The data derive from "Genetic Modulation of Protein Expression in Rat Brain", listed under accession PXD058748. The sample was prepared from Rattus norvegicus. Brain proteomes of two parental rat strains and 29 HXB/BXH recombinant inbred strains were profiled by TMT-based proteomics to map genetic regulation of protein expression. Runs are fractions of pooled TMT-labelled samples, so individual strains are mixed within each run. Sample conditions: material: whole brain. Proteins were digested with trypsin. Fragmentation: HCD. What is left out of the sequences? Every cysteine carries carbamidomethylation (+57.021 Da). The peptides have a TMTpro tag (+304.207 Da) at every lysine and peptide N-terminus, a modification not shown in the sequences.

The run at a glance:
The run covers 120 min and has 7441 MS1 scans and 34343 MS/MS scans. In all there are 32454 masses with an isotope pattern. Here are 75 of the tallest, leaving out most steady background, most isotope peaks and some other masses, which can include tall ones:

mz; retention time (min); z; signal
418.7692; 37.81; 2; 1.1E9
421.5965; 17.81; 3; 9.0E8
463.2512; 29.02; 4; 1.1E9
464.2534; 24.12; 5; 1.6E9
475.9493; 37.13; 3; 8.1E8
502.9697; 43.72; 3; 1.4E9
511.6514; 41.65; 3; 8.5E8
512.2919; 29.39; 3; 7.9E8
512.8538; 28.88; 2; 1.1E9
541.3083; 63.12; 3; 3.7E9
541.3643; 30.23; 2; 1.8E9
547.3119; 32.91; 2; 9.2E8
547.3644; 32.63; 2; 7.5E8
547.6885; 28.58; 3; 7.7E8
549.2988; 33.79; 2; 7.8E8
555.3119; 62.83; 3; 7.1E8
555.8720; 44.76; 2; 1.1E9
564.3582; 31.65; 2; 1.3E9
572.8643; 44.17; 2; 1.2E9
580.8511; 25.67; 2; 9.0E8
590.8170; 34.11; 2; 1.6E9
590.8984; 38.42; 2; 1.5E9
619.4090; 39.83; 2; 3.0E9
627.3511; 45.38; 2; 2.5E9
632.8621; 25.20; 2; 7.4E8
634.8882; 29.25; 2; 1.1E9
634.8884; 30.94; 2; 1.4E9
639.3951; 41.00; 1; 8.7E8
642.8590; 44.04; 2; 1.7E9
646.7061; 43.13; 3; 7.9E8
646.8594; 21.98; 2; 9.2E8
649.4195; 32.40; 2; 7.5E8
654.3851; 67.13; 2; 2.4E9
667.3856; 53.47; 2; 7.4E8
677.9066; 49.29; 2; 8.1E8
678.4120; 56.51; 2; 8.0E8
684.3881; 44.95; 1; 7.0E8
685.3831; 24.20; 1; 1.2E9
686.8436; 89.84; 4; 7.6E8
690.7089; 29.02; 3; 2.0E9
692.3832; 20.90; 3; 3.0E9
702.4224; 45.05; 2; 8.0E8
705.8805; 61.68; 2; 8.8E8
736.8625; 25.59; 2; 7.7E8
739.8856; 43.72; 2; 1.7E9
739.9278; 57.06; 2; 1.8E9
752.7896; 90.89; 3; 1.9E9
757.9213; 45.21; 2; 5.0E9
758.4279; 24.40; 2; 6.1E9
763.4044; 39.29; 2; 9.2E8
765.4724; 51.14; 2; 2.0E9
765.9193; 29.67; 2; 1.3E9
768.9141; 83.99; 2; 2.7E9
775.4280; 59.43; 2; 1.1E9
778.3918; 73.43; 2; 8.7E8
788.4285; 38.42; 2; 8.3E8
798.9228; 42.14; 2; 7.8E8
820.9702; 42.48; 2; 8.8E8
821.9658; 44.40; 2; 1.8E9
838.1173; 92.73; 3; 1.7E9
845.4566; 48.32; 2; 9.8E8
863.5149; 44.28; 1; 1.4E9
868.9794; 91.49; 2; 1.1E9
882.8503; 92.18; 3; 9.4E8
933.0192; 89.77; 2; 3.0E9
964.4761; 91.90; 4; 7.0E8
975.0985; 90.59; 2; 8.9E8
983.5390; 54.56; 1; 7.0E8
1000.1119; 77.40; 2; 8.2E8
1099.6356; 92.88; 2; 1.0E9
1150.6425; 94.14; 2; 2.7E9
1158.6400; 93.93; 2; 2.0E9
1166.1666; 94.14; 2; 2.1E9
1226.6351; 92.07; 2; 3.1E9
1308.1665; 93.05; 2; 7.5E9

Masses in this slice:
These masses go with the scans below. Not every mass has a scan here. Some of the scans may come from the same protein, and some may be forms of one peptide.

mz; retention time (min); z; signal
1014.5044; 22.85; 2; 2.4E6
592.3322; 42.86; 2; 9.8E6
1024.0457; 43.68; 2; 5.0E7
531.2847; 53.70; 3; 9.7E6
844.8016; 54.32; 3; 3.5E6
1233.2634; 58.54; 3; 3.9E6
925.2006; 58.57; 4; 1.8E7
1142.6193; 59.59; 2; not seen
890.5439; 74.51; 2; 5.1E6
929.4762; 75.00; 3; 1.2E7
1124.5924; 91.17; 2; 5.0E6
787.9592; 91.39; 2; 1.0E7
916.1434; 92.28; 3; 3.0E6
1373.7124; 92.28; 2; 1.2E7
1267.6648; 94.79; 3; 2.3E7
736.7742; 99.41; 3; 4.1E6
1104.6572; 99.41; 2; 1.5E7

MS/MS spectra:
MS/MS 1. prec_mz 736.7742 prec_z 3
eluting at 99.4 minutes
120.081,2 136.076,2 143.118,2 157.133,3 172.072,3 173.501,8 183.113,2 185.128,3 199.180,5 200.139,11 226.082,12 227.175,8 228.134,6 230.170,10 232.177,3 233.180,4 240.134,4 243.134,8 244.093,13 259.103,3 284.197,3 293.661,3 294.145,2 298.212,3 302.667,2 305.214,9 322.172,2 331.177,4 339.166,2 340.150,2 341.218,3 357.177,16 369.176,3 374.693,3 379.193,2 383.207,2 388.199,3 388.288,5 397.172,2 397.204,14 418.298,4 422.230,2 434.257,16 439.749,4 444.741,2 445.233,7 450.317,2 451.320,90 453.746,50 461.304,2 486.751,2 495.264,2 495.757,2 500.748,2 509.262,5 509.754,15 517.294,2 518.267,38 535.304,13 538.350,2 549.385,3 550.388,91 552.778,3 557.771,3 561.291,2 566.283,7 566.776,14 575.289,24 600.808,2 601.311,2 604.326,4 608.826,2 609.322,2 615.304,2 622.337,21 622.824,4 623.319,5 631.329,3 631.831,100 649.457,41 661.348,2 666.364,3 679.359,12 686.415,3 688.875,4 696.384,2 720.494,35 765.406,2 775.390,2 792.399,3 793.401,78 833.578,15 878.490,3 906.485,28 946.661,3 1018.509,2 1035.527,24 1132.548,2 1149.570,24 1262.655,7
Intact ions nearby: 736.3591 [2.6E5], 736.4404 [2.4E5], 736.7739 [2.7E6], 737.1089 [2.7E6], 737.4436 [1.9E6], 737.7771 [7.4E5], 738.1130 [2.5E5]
Leading candidate: ETSGNLENLLLAVVK
Assignment confidence: 0.99
Protein: Annexin A5 (Anxa5, P14668)
Peak labels:
- LA-CO internal, 157.133
- GN internal, 172.072
- LA internal, 185.128
- LL-CO internal, 199.180
- NL-CO internal, 200.139
- EN-H2O internal, 226.082
- LL internal, 227.175
- NL internal, 228.134
- LE internal, 243.134
- EN internal, 244.093
- SGN internal, 259.103
- LAV internal, 284.197
- LLA internal, 298.212
- intact tag, 305.214
- NLE-H2O internal, 339.166
- NLL internal, 341.218
- NLE internal, 357.177
- b1, 434.257
- y1, 451.320
- b2-H2O, 517.294
- b2, 535.304
- y2, 550.388
- b3-H2O, 604.326
- b3, 622.337
- y3, 649.457
- b4-H2O, 661.348
- b4, 679.359
- y4, 720.494
- a5, 765.406
- b5-H2O, 775.390
- b5, 793.401
- y5, 833.578
- a6, 878.490
- b6, 906.485
- y6, 946.661
- b7-NH3, 1018.509
- b7, 1035.527
- b8-NH3, 1132.548
- b8, 1149.570
- b9, 1262.655

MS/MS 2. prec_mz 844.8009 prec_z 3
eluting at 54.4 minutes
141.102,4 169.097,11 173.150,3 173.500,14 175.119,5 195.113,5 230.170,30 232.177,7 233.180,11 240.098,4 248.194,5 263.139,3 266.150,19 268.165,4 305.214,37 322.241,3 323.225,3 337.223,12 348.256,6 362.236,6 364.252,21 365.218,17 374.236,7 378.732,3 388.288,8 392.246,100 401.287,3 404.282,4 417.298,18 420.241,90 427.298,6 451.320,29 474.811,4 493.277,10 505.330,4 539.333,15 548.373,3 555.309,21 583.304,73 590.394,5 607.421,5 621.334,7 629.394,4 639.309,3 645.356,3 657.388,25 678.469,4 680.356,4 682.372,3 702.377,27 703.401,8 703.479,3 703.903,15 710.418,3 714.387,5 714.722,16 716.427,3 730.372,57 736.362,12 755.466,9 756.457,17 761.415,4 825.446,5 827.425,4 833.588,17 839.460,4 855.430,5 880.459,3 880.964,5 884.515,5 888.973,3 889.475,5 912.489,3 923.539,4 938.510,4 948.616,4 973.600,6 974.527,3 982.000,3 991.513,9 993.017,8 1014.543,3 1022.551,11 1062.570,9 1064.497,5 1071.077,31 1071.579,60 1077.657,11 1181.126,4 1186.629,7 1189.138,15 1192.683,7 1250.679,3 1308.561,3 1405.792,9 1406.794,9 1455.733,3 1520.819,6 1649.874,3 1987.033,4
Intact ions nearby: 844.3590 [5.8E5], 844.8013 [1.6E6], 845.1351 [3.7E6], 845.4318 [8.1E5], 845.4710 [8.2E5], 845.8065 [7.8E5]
Leading candidate: SPPAVQQDNVDEDLIRK
Assignment confidence: 0.99
Protein: Ubiquitin-like modifier-activating enzyme 1 (Uba1, Q5U300)
Peak labels:
- PPA internal, 266.150
- PAV internal, 268.165
- intact tag, 305.214
- a1, 364.252
- PPAV internal, 365.218
- b1, 392.246
- y4^2, 417.298
- y1, 451.320
- y5^2, 474.811
- PPAVQ internal, 493.277
- y6^2, 539.333
- y2-NH3, 590.394
- y2, 607.421
- PPAVQQ internal, 621.334
- a4, 629.394
- PAVQQD internal, 639.309
- b4, 657.388
- y9^2, 703.401
- y3-NH3, 703.479
- y16^3, 714.387
- b5, 756.457
- y4, 833.588
- y12-NH3^2, 880.459
- y12-NH3^2 isotope, 880.964
- b6, 884.515
- y12^2, 888.973
- y12^2 isotope, 889.475
- y13^2, 938.510
- y5, 948.616
- y15^2, 1022.551
- y16-NH3^2, 1062.570
- y16^2, 1071.077
- y16^2 isotope, 1071.579
- y6, 1077.657
- y7, 1192.683
- y9, 1405.792
- y9 isotope, 1406.794
- b11, 1455.733
- y10, 1520.819

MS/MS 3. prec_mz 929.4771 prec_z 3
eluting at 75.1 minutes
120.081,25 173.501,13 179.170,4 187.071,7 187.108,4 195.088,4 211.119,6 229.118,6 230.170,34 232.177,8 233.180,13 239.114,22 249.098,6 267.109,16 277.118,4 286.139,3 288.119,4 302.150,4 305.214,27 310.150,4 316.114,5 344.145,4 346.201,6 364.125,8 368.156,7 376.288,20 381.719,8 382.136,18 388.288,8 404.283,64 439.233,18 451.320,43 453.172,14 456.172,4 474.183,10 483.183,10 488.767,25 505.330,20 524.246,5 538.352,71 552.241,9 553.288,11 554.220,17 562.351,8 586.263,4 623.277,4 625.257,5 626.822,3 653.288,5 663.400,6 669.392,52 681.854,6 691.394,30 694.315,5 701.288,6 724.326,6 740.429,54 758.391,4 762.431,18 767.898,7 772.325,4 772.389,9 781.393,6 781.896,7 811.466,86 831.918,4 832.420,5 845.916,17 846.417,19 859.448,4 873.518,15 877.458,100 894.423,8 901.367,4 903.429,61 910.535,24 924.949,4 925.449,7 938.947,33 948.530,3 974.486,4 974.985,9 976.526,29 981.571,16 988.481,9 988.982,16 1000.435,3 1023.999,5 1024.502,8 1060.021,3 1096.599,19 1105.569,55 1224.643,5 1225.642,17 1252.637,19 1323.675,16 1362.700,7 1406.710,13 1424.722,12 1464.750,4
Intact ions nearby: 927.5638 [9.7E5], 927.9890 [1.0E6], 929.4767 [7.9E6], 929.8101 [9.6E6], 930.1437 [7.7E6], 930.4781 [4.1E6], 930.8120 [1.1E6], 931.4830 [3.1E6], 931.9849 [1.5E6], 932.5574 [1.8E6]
Leading candidate: VTGEADVEFATHEDAVAAMSK
Assignment confidence: 0.99
Protein: Heterogeneous nuclear ribonucleoprotein H (Hnrnph1, Q8VHV7)
Peak labels:
- F immonium, 120.081
- GE internal, 187.071
- TH-CO internal, 211.119
- VE internal, 229.118
- TH internal, 239.114
- HE-H2O internal, 249.098
- HE internal, 267.109
- EF internal, 277.118
- ADV internal, 286.139
- TGE internal, 288.119
- intact tag, 305.214
- ATH internal, 310.150
- EAD internal, 316.114
- DVE internal, 344.145
- HED-H2O internal, 364.125
- THE internal, 368.156
- a1, 376.288
- HED internal, 382.136
- b1, 404.283
- y1, 451.320
- HEDA internal, 453.172
- THED internal, 483.183
- b2, 505.330
- y2, 538.352
- b3, 562.351
- a4, 663.400
- y3, 669.392
- y10^2, 681.854
- b4, 691.394
- y4, 740.429
- b5, 762.431
- y12^2, 767.898
- b12-H2O^2, 772.389
- b12^2, 781.393
- b12^2 isotope, 781.896
- y5, 811.466
- y13-H2O^2, 832.420
- b13^2, 845.916
- b13^2 isotope, 846.417
- b6-H2O, 859.448
- b6, 877.458
- b14-H2O^2, 894.423
- b14^2, 903.429
- y6, 910.535
- b15^2, 938.947
- a7, 948.530
- b7, 976.526
- y7, 981.571
- b16^2, 988.481
- b16^2 isotope, 988.982
- b17^2, 1023.999
- b17^2 isotope, 1024.502
- y8, 1096.599
- b8, 1105.569
- a9, 1224.643
- y9, 1225.642
- b9, 1252.637
- b10, 1323.675
- y10, 1362.700
- b11-H2O, 1406.710
- b11, 1424.722

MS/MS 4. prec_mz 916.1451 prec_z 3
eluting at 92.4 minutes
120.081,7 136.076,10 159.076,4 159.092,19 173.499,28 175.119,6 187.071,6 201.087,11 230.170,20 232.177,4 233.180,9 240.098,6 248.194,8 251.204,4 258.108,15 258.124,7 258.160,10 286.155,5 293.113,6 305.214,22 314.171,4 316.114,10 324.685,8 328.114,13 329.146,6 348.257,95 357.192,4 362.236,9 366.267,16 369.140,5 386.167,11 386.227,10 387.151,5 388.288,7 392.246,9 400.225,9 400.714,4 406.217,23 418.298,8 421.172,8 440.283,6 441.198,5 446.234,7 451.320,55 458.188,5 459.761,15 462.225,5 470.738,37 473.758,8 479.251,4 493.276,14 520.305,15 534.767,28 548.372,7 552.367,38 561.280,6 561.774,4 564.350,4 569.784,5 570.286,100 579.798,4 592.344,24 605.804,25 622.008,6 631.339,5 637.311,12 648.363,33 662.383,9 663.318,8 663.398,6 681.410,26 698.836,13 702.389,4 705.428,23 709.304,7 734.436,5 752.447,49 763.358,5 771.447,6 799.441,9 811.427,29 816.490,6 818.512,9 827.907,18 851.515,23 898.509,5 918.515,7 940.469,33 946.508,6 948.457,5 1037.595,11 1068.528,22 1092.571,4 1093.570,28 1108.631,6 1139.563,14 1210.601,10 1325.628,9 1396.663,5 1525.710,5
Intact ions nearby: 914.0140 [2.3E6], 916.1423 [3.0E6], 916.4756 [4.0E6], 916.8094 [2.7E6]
Leading candidate: SQQYEQAADAELAWVAETK
Assignment confidence: 0.99
Protein: Microtubule-actin cross-linking factor 1 (Macf1, D3ZHV2)
Peak labels:
- Y immonium, 136.076
- W immonium, 159.092
- AAD internal, 258.108
- intact tag, 305.214
- AEL internal, 314.171
- DAE internal, 316.114
- EQA internal, 329.146
- AWV internal, 357.192
- QAAD internal, 386.167
- ADAE internal, 387.151
- b1, 392.246
- QYE internal, 421.172
- y1, 451.320
- b2, 520.305
- y2, 552.367
- b3-NH3, 631.339
- b3, 648.363
- y3-H2O, 663.398
- y3, 681.410
- y10-H2O^2, 702.389
- y4-H2O, 734.436
- y4, 752.447
- b4, 811.427
- y5, 851.515
- b5, 940.469
- y6, 1037.595
- b6, 1068.528
- y7, 1108.631
- b7, 1139.563
- b8, 1210.601
- b9, 1325.628
- b10, 1396.663
- b11, 1525.710

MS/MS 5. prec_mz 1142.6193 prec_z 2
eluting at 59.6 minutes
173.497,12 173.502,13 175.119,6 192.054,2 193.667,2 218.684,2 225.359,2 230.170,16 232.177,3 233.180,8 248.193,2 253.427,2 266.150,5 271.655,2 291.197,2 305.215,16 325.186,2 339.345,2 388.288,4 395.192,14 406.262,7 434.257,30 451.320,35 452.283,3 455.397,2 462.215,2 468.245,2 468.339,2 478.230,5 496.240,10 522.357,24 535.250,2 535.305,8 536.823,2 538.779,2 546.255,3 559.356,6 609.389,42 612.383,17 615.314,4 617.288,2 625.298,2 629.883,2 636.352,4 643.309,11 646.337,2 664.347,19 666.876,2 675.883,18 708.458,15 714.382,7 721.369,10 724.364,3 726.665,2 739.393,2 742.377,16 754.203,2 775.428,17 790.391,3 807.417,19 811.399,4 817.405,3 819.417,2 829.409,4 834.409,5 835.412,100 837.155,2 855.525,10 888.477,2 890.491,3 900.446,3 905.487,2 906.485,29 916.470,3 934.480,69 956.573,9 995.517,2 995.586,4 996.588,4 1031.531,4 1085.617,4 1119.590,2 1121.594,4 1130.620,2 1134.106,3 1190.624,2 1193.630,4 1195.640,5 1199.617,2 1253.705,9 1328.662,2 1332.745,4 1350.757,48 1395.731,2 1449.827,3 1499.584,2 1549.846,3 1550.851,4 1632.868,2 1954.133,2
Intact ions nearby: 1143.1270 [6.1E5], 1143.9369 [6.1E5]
Leading candidate: ETEGNVPPAETFVSAK
Assignment confidence: 0.99
Protein: Microtubule-actin cross-linking factor 1 (Macf1, D3ZHV2)
Peak labels:
- PPA internal, 266.150
- intact tag, 305.215
- PPAE internal, 395.192
- a1, 406.262
- b1, 434.257
- y1, 451.320
- PPAET internal, 496.240
- y2, 522.357
- b2, 535.305
- PAETF internal, 546.255
- y3, 609.389
- a3, 636.352
- PPAETF internal, 643.309
- b3-H2O, 646.337
- b3, 664.347
- y10-H2O^2, 666.876
- y10^2, 675.883
- y4, 708.458
- b4, 721.369
- a5, 807.417
- b5-H2O, 817.405
- b5, 835.412
- y5, 855.525
- a6, 906.485
- b6-H2O, 916.470
- b6, 934.480
- y6, 956.573
- b7, 1031.531
- y7, 1085.617
- precursor-NH3^2, 1134.106
- b9, 1199.617
- y9, 1253.705
- b10, 1328.662
- y10-H2O, 1332.745
- y10, 1350.757
- y11, 1449.827

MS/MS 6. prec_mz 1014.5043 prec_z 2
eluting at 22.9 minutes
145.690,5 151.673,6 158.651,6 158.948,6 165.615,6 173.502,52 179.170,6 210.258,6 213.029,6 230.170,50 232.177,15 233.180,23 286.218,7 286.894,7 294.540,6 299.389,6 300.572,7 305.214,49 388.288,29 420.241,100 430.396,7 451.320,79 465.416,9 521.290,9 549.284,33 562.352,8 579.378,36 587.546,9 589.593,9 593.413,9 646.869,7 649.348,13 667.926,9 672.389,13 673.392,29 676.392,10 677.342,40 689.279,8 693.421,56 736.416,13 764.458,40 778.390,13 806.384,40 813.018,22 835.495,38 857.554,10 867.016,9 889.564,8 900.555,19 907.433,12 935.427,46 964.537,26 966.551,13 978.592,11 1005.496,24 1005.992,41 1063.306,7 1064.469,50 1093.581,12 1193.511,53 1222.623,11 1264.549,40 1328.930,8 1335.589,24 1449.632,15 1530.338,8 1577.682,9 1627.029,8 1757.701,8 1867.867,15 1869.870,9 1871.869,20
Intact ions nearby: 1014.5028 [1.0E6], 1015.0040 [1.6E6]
Leading candidate: DEQEEEEAANQK
Assignment confidence: 0.99
Protein: Voltage-dependent P/Q-type calcium channel subunit alpha-1A (Cacna1a, P54282)
Peak labels:
- intact tag, 305.214
- b1, 420.241
- y1, 451.320
- a2, 521.290
- b2, 549.284
- y2-NH3, 562.352
- y2, 579.378
- a3, 649.348
- y3-NH3, 676.392
- b3, 677.342
- y3, 693.421
- y4, 764.458
- a4, 778.390
- b4, 806.384
- y5, 835.495
- a5, 907.433
- b5, 935.427
- y6, 964.537
- precursor-H2O^2, 1005.496
- precursor-NH3^2, 1005.992
- b6, 1064.469
- y7, 1093.581
- b7, 1193.511
- y8, 1222.623
- b8, 1264.549
- b9, 1335.589
- b10, 1449.632
- b11, 1577.682

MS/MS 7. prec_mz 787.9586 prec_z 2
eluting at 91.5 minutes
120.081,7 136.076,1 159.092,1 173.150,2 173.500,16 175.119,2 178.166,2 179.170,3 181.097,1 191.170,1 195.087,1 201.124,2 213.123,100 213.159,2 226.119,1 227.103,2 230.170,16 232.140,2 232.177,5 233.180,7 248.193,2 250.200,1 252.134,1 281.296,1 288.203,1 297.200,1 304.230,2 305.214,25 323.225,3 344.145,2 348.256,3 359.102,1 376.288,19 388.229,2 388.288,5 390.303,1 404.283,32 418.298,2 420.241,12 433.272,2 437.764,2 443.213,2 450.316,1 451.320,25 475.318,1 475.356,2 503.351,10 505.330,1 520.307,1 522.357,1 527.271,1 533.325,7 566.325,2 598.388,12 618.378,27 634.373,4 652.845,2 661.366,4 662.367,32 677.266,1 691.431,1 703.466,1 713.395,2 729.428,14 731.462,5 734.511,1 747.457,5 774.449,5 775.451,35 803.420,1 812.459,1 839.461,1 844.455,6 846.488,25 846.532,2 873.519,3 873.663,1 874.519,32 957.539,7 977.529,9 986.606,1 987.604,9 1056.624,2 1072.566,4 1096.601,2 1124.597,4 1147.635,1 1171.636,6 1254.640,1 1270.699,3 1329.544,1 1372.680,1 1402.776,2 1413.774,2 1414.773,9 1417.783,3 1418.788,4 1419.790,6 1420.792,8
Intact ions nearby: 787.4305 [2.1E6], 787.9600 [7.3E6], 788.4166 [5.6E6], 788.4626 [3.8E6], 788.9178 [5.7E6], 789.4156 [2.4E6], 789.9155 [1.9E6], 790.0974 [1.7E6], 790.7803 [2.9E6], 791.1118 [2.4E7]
Leading candidate: VVDLDMFK
Assignment confidence: 0.99
Protein: Prolyl endopeptidase-like (Prepl, Q5HZA6)
Peak labels:
- F immonium, 120.081
- intact tag, 305.214
- DLD internal, 344.145
- a1, 376.288
- b1, 404.283
- VDLD internal, 443.213
- y1, 451.320
- a2, 475.356
- b2, 503.351
- y2, 598.388
- b3, 618.378
- a4, 703.466
- y3, 729.428
- b4, 731.462
- y4, 844.455
- b5, 846.488
- y5, 957.539
- b6, 977.529
- y6, 1072.566
- a7, 1096.601
- b7, 1124.597
- y7, 1171.636

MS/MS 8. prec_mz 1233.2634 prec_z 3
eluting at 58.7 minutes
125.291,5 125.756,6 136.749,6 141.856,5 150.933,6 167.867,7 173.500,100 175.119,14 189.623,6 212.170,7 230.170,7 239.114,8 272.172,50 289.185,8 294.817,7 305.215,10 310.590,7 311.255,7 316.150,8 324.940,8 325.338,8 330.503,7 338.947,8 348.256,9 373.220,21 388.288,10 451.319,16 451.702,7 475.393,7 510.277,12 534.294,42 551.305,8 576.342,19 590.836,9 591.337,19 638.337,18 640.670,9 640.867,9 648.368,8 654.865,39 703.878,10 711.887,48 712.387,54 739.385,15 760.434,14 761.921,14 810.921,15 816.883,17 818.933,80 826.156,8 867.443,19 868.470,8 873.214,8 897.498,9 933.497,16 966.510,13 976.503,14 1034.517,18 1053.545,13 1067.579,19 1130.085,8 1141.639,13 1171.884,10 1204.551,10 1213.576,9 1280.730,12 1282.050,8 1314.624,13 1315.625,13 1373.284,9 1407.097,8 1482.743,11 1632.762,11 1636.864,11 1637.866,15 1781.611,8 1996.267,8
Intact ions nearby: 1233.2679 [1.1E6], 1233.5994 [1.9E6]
Leading candidate: RDYSLQIQNVDVTDDGPYTCSVQTQHTPR
Assignment confidence: 0.99
Protein: Neuronal growth regulator 1 (Negr1, Q9Z0J8)
Peak labels:
- y1, 175.119
- HT internal, 239.114
- y2, 272.172
- intact tag, 305.215
- DVT internal, 316.150
- y3, 373.220
- y4, 510.277
- b6^2, 534.294
- b2, 576.342
- b7^2, 590.836
- y5, 638.337
- b8^2, 654.865
- b9^2, 711.887
- b9^2 isotope, 712.387
- y6, 739.385
- b11^2, 818.933
- y7, 867.443
- b12^2, 868.470
- y8, 966.510
- b14^2, 976.503
- y9, 1053.545
- b6, 1067.579
- y10, 1213.576
- y11, 1314.624
- y11 isotope, 1315.625
- b11, 1636.864
- b11 isotope, 1637.866

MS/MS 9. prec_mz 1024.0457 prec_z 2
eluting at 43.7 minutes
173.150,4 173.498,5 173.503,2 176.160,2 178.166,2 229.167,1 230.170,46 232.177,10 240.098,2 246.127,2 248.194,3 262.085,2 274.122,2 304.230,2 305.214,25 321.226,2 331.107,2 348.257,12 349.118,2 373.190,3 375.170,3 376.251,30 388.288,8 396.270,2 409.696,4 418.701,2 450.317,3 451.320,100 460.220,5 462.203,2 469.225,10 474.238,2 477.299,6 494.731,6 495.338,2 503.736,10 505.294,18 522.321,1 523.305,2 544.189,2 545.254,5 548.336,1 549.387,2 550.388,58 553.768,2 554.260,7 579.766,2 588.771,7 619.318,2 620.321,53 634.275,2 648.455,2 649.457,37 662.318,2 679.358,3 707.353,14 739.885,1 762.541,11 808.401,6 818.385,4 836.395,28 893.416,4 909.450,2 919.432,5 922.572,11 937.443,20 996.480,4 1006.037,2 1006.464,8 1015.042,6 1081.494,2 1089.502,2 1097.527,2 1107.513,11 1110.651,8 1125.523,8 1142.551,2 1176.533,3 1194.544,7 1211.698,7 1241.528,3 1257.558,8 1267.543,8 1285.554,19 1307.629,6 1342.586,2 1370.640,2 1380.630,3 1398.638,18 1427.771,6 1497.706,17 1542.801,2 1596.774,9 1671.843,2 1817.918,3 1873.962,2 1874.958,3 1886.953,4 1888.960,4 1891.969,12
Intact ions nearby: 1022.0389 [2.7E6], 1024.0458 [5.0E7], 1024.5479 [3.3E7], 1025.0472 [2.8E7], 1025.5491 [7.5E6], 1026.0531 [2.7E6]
Leading candidate: AEDSETSTCIVVK
Assignment confidence: 0.99
Protein: Prolyl endopeptidase-like (Prepl, Q5HZA6)
Peak labels:
- CI-CO internal, 246.127
- TC internal, 262.085
- CI internal, 274.122
- intact tag, 305.214
- STC-H2O internal, 331.107
- a1, 348.257
- STC internal, 349.118
- CIV internal, 373.190
- TCI internal, 375.170
- b1, 376.251
- y1, 451.320
- STCI internal, 462.203
- TCIV internal, 474.238
- a2, 477.299
- b2, 505.294
- y2, 550.388
- b3, 620.321
- y3, 649.457
- a4, 679.358
- b4, 707.353
- y4, 762.541
- a5, 808.401
- b5-H2O, 818.385
- b5, 836.395
- a6, 909.450
- b6-H2O, 919.432
- y5, 922.572
- b6, 937.443
- b7-H2O, 1006.464
- precursor-H2O^2, 1015.042
- a8, 1097.527
- b8-H2O, 1107.513
- y7, 1110.651
- b8, 1125.523
- y8, 1211.698
- a9, 1257.558
- b9-H2O, 1267.543
- b9, 1285.554
- a10, 1370.640
- b10-H2O, 1380.630
- b10, 1398.638
- y10, 1427.771
- b11, 1497.706
- y11, 1542.801
- b12, 1596.774
- y12, 1671.843

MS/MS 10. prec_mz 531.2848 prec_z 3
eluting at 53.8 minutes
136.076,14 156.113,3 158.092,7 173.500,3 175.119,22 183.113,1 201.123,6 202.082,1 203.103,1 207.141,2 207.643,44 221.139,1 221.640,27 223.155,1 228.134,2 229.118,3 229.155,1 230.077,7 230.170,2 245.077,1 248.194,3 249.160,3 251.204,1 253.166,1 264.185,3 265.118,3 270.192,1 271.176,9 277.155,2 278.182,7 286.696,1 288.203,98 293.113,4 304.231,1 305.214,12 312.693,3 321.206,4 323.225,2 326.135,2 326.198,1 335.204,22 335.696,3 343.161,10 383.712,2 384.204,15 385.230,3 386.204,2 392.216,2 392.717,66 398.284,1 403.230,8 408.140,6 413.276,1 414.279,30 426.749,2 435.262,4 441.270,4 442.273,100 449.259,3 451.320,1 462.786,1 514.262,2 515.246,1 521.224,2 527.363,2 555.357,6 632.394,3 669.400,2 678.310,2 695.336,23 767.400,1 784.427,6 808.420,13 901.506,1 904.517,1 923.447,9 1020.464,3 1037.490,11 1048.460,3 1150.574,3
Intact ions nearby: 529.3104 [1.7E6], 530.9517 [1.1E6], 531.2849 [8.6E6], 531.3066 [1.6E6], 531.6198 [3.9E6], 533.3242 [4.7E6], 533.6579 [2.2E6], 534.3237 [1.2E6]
Leading candidate: HINDLYEDLR
Assignment confidence: 0.99
Protein: Microtubule-actin cross-linking factor 1 (Macf1, D3ZHV2)
Peak labels:
- Y immonium, 136.076
- y1-NH3, 158.092
- y1, 175.119
- DL-CO internal, 201.123
- ND-CO internal, 202.082
- b1^2, 221.640
- IN internal, 228.134
- DL internal, 229.118
- ND internal, 230.077
- ED internal, 245.077
- LY-CO internal, 249.160
- YE-CO internal, 265.118
- y2-H2O, 270.192
- y2-NH3, 271.176
- LY internal, 277.155
- b2^2, 278.182
- y2, 288.203
- YE internal, 293.113
- intact tag, 305.214
- b3-H2O^2, 326.198
- b3^2, 335.204
- IND internal, 343.161
- b4-H2O^2, 383.712
- b4-NH3^2, 384.204
- y3-NH3, 386.204
- b4^2, 392.717
- y3, 403.230
- YED internal, 408.140
- a1, 414.279
- b1, 442.273
- b5^2, 449.259
- y4-H2O, 514.262
- y4-NH3, 515.246
- DLYE internal, 521.224
- a2, 527.363
- b2, 555.357
- b3, 669.400
- y5-NH3, 678.310
- y5, 695.336
- b4-NH3, 767.400
- b4, 784.427
- y6, 808.420
- y7, 923.447
- y8-NH3, 1020.464
- y8, 1037.490
- y9, 1150.574

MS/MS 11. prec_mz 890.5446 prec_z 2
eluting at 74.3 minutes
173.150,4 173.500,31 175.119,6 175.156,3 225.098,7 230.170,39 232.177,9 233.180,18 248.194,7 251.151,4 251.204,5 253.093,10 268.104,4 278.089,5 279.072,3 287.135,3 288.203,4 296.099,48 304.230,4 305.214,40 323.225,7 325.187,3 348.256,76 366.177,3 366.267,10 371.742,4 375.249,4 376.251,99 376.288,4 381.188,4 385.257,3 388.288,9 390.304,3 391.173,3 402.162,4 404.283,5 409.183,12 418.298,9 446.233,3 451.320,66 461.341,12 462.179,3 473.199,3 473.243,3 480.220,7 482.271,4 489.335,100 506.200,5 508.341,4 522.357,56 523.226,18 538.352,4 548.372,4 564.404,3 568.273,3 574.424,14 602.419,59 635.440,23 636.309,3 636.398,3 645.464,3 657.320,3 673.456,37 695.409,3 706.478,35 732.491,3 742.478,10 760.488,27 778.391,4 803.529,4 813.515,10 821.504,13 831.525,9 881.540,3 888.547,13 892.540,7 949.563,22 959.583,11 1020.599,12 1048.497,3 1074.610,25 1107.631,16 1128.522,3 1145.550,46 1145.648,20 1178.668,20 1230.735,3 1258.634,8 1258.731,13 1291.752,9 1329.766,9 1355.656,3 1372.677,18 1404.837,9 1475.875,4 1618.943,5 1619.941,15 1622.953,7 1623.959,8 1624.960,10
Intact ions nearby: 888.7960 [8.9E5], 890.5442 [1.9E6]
Leading candidate: ALIASAGADALAK
Assignment confidence: 0.99
Protein: Striatin 4 (Strn4, A0A8I6AK86)
Peak labels:
- ASAG internal, 287.135
- intact tag, 305.214
- a1, 348.256
- b1, 376.251
- y1, 451.320
- a2, 461.341
- b2, 489.335
- y2, 522.357
- a3, 574.424
- b3, 602.419
- y3, 635.440
- a4, 645.464
- b4, 673.456
- y4, 706.478
- a5, 732.491
- b5-H2O, 742.478
- b5, 760.488
- a6, 803.529
- b6-H2O, 813.515
- y5, 821.504
- b6, 831.525
- precursor-H2O^2, 881.540
- b7, 888.547
- y6, 892.540
- y7, 949.563
- b8, 959.583
- y8, 1020.599
- b9, 1074.610
- y9, 1107.631
- b10, 1145.648
- y10, 1178.668
- a11, 1230.735
- b11, 1258.731
- y11, 1291.752
- b12, 1329.766
- y12, 1404.837

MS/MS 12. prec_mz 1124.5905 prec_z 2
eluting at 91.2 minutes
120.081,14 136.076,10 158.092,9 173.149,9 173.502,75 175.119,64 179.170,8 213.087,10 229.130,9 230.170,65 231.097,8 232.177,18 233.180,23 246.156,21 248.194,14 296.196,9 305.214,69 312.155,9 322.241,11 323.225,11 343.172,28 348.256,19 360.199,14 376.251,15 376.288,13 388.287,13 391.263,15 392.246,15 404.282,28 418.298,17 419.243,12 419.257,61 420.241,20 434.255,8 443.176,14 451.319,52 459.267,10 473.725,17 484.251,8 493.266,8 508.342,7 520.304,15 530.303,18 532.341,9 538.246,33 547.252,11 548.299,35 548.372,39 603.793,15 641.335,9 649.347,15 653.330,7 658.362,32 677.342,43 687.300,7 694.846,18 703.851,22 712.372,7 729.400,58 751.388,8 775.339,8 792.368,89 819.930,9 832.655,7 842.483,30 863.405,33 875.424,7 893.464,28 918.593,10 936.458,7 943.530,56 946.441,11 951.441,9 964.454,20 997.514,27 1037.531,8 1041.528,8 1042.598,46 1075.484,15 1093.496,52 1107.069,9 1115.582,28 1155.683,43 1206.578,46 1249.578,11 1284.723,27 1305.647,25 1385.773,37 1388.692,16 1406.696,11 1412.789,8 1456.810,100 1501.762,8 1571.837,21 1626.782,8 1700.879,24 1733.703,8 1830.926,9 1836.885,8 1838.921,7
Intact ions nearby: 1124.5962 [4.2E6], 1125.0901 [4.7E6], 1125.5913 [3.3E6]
Leading candidate: NEEDATELVTLAQAVNAR
Assignment confidence: 0.99
Protein: Ubiquitin-like modifier-activating enzyme 1 (Uba1, Q5U300)
Peak labels:
- y1-NH3, 158.092
- y1, 175.119
- TE-H2O internal, 213.087
- y2-NH3, 229.130
- TE internal, 231.097
- y2, 246.156
- intact tag, 305.214
- y3-NH3, 343.172
- y3, 360.199
- a1, 391.263
- b1, 419.257
- y4, 459.267
- a2, 520.304
- y5, 530.303
- b2, 548.299
- y6-NH3, 641.335
- a3, 649.347
- y6, 658.362
- b3, 677.342
- y7-NH3, 712.372
- y7, 729.400
- b4-NH3, 775.339
- b4, 792.368
- y8, 842.483
- b5, 863.405
- a6, 936.458
- y9, 943.530
- b6-H2O, 946.441
- b6, 964.454
- y10, 1042.598
- b7-H2O, 1075.484
- b7, 1093.496
- precursor-H2O^2, 1115.582
- y11, 1155.683
- b8, 1206.578
- y12, 1284.723
- b9, 1305.647
- y13, 1385.773
- b10-H2O, 1388.692
- b10, 1406.696
- y14, 1456.810
- b11-H2O, 1501.762
- y15, 1571.837
- y16, 1700.879

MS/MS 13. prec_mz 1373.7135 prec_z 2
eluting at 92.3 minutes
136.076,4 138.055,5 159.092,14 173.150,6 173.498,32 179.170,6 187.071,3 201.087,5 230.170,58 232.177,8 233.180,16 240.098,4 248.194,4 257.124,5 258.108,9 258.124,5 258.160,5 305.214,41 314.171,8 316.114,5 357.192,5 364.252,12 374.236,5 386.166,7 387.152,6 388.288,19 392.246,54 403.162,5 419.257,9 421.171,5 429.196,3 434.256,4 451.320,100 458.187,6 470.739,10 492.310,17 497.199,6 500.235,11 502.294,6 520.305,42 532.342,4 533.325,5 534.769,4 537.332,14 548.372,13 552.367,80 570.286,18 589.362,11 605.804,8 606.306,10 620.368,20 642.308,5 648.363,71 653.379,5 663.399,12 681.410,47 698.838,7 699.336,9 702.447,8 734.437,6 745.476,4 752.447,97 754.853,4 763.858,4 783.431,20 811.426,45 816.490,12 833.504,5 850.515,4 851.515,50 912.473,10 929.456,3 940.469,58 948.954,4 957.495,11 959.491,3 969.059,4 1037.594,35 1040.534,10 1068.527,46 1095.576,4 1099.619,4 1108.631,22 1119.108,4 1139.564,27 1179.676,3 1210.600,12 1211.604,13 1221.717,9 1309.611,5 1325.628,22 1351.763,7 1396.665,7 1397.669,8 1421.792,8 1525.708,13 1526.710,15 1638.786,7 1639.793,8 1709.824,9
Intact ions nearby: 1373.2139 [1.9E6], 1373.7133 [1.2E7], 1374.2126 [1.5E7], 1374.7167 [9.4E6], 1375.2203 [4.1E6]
The same neutral mass as scan 4, at another charge and at about the same time. The peaks in common include that scan's b11, y1, y2, y3, y4, y5, y6 and y7.
Leading candidate: SQQYEQAADAELAWVAETK
Assignment confidence: 0.99
Protein: Microtubule-actin cross-linking factor 1 (Macf1, D3ZHV2)
Peak labels:
- Y immonium, 136.076
- W immonium, 159.092
- AD internal, 187.071
- AE internal, 201.087
- EQ-H2O internal, 240.098
- QQ internal, 257.124
- EQ internal, 258.108
- AW internal, 258.124
- intact tag, 305.214
- AEL internal, 314.171
- DAE internal, 316.114
- AWV internal, 357.192
- a1, 364.252
- QAAD internal, 386.166
- ADAE internal, 387.152
- b1, 392.246
- QYE-H2O internal, 403.162
- QYE internal, 421.171
- DAEL internal, 429.196
- y1, 451.320
- a2, 492.310
- b2-H2O, 502.294
- b2, 520.305
- y2, 552.367
- a3, 620.368
- b3, 648.363
- y3-H2O, 663.399
- y3, 681.410
- y4-H2O, 734.437
- y4, 752.447
- a4, 783.431
- b4, 811.426
- y5-H2O, 833.504
- y5, 851.515
- a5, 912.473
- b5, 940.469
- y15-H2O^2, 959.491
- y6, 1037.594
- a6, 1040.534
- b6, 1068.527
- y7, 1108.631
- b7, 1139.564
- b8, 1210.600
- b8 isotope, 1211.604
- y8, 1221.717
- b9, 1325.628
- b10, 1396.665
- b10 isotope, 1397.669
- y10, 1421.792
- b11, 1525.708
- b11 isotope, 1526.710
- b12, 1638.786
- b12 isotope, 1639.793
- b13, 1709.824

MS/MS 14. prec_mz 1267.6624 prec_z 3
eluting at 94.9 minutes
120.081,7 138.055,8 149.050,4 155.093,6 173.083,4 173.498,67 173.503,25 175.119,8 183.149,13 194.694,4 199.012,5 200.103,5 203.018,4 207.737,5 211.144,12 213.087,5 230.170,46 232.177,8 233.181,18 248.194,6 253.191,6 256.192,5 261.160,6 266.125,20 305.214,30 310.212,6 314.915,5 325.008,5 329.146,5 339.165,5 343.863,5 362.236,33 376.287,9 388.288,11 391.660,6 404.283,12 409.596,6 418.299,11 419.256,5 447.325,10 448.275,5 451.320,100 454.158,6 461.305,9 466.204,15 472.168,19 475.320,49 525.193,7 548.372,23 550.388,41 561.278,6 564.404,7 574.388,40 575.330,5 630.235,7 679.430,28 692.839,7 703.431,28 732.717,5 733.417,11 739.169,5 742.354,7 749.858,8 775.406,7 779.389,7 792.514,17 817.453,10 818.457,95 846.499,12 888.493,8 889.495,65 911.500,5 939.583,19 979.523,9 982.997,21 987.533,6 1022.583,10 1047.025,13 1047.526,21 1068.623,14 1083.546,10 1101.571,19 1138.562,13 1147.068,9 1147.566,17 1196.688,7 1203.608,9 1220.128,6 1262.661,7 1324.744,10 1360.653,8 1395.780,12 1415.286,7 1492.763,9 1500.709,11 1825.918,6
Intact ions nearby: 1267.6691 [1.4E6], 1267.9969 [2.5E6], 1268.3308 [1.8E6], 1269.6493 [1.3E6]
Leading candidate: GLVEDAPDGSDASPLVHQAELAQQEFLEVK
Assignment confidence: 0.99
Protein: Microtubule-actin cross-linking factor 1 (Macf1, D3ZHV2)
Peak labels:
- F immonium, 120.081
- PL-CO internal, 183.149
- QA internal, 200.103
- PL internal, 211.144
- PD internal, 213.087
- FL internal, 261.160
- HQ internal, 266.125
- intact tag, 305.214
- PLV internal, 310.212
- QAE internal, 329.146
- b1, 362.236
- a2, 447.325
- y1, 451.320
- HQAE internal, 466.204
- PDGSD internal, 472.168
- b2, 475.320
- y2, 550.388
- b3, 574.388
- PLVHQ internal, 575.330
- y3, 679.430
- b4, 703.431
- y4, 792.514
- b5, 818.457
- b6, 889.495
- y5, 939.583
- b17^2, 982.997
- y14^2, 987.533
- b18^2, 1047.025
- b18^2 isotope, 1047.526
- y6, 1068.623
- b8, 1101.571
- b20-NH3^2, 1138.562
- b20^2, 1147.068
- b20^2 isotope, 1147.566
- y7, 1196.688
- b21^2, 1203.608
- y8, 1324.744
- b11, 1360.653
- y9, 1395.780
- b13-H2O, 1500.709

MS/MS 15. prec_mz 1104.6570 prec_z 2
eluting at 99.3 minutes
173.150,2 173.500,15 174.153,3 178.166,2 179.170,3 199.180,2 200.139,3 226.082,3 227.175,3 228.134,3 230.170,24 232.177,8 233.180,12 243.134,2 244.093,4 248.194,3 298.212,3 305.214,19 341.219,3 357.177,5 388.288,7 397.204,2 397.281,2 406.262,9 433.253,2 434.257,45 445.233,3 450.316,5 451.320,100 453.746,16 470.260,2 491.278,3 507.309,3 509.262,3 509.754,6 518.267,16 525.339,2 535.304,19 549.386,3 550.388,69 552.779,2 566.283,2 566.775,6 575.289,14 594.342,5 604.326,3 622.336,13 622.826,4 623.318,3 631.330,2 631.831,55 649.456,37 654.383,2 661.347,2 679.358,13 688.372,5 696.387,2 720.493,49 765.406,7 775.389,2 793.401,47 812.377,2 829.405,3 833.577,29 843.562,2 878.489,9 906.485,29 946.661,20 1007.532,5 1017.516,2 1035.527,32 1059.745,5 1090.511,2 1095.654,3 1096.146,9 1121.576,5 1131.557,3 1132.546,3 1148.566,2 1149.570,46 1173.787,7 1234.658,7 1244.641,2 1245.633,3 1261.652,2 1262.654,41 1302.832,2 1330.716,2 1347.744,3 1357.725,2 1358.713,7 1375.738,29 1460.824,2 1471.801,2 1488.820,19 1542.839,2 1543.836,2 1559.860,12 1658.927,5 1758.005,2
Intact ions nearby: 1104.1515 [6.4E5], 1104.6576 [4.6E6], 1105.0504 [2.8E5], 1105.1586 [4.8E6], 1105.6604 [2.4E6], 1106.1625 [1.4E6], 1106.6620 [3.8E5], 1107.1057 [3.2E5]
Same neutral mass as scan 1, in a different charge state and at about the same time. Shared peaks include that scan's b8, b9, y1, y2, y3, y4, y5 and y6.
Leading candidate: ETSGNLENLLLAVVK
Assignment confidence: 0.99
Protein: Annexin A5 (Anxa5, P14668)
Peak labels:
- LL-CO internal, 199.180
- NL-CO internal, 200.139
- EN-H2O internal, 226.082
- LL internal, 227.175
- NL internal, 228.134
- LE internal, 243.134
- EN internal, 244.093
- LLA internal, 298.212
- intact tag, 305.214
- NLL internal, 341.219
- NLE internal, 357.177
- LLAV internal, 397.281
- a1, 406.262
- b1, 434.257
- y1, 451.320
- LENL internal, 470.260
- a2, 507.309
- b2, 535.304
- y2, 550.388
- a3, 594.342
- b3-H2O, 604.326
- b3, 622.336
- y3, 649.456
- b4-H2O, 661.347
- b4, 679.358
- y4, 720.493
- a5, 765.406
- b5-H2O, 775.389
- b5, 793.401
- y5, 833.577
- a6, 878.489
- b6, 906.485
- y6, 946.661
- a7, 1007.532
- b7-H2O, 1017.516
- b7, 1035.527
- y7, 1059.745
- precursor-H2O^2, 1095.654
- precursor-NH3^2, 1096.146
- a8, 1121.576
- b8-H2O, 1131.557
- b8-NH3, 1132.546
- b8, 1149.570
- y8, 1173.787
- a9, 1234.658
- b9-H2O, 1244.641
- b9-NH3, 1245.633
- b9, 1262.654
- y9, 1302.832
- a10, 1347.744
- b10-H2O, 1357.725
- b10-NH3, 1358.713
- b10, 1375.738
- a11, 1460.824
- b11-NH3, 1471.801
- b11, 1488.820
- b12-NH3, 1542.839
- b12-NH3 isotope, 1543.836
- b12, 1559.860
- b13, 1658.927
- b14, 1758.005

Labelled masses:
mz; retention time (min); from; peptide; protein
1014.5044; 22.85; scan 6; DEQEEEEAANQK; Cacna1a
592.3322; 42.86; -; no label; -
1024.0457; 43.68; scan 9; AEDSETSTCIVVK; Prepl
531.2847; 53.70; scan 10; HINDLYEDLR; Macf1
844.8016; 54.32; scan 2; SPPAVQQDNVDEDLIRK; Uba1
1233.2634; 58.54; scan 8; RDYSLQIQNVDVTDDGPYTCSVQTQHTPR; Negr1
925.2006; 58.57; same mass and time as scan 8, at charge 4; RDYSLQIQNVDVTDDGPYTCSVQTQHTPR; Negr1
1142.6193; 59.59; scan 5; ETEGNVPPAETFVSAK; Macf1
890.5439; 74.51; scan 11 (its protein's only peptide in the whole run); ALIASAGADALAK; Strn4 (rests on one peptide)
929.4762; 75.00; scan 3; VTGEADVEFATHEDAVAAMSK; Hnrnph1
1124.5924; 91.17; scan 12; NEEDATELVTLAQAVNAR; Uba1
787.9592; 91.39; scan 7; VVDLDMFK; Prepl
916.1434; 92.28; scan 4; SQQYEQAADAELAWVAETK; Macf1
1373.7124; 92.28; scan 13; SQQYEQAADAELAWVAETK; Macf1
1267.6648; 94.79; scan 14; GLVEDAPDGSDASPLVHQAELAQQEFLEVK; Macf1
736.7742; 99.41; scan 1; ETSGNLENLLLAVVK; Anxa5
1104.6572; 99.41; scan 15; ETSGNLENLLLAVVK; Anxa5

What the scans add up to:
- Scans 2 and 12: 2 peptides of Ubiquitin-like modifier-activating enzyme 1 (Uba1, Q5U300). These scans cover residues 351-385 of its 1058 residues.
- Scans 4, 5, 10, 13 and 14: 4 peptides of Microtubule-actin cross-linking factor 1 (Macf1, D3ZHV2). These scans cover residues 98-107, 2278-2293, 3013-3042 and 3715-3733 of its 5430 residues.
- Scans 7 and 9: 2 peptides of Prolyl endopeptidase-like (Prepl, Q5HZA6). These scans cover residues 175-187 and 348-355 of its 726 residues.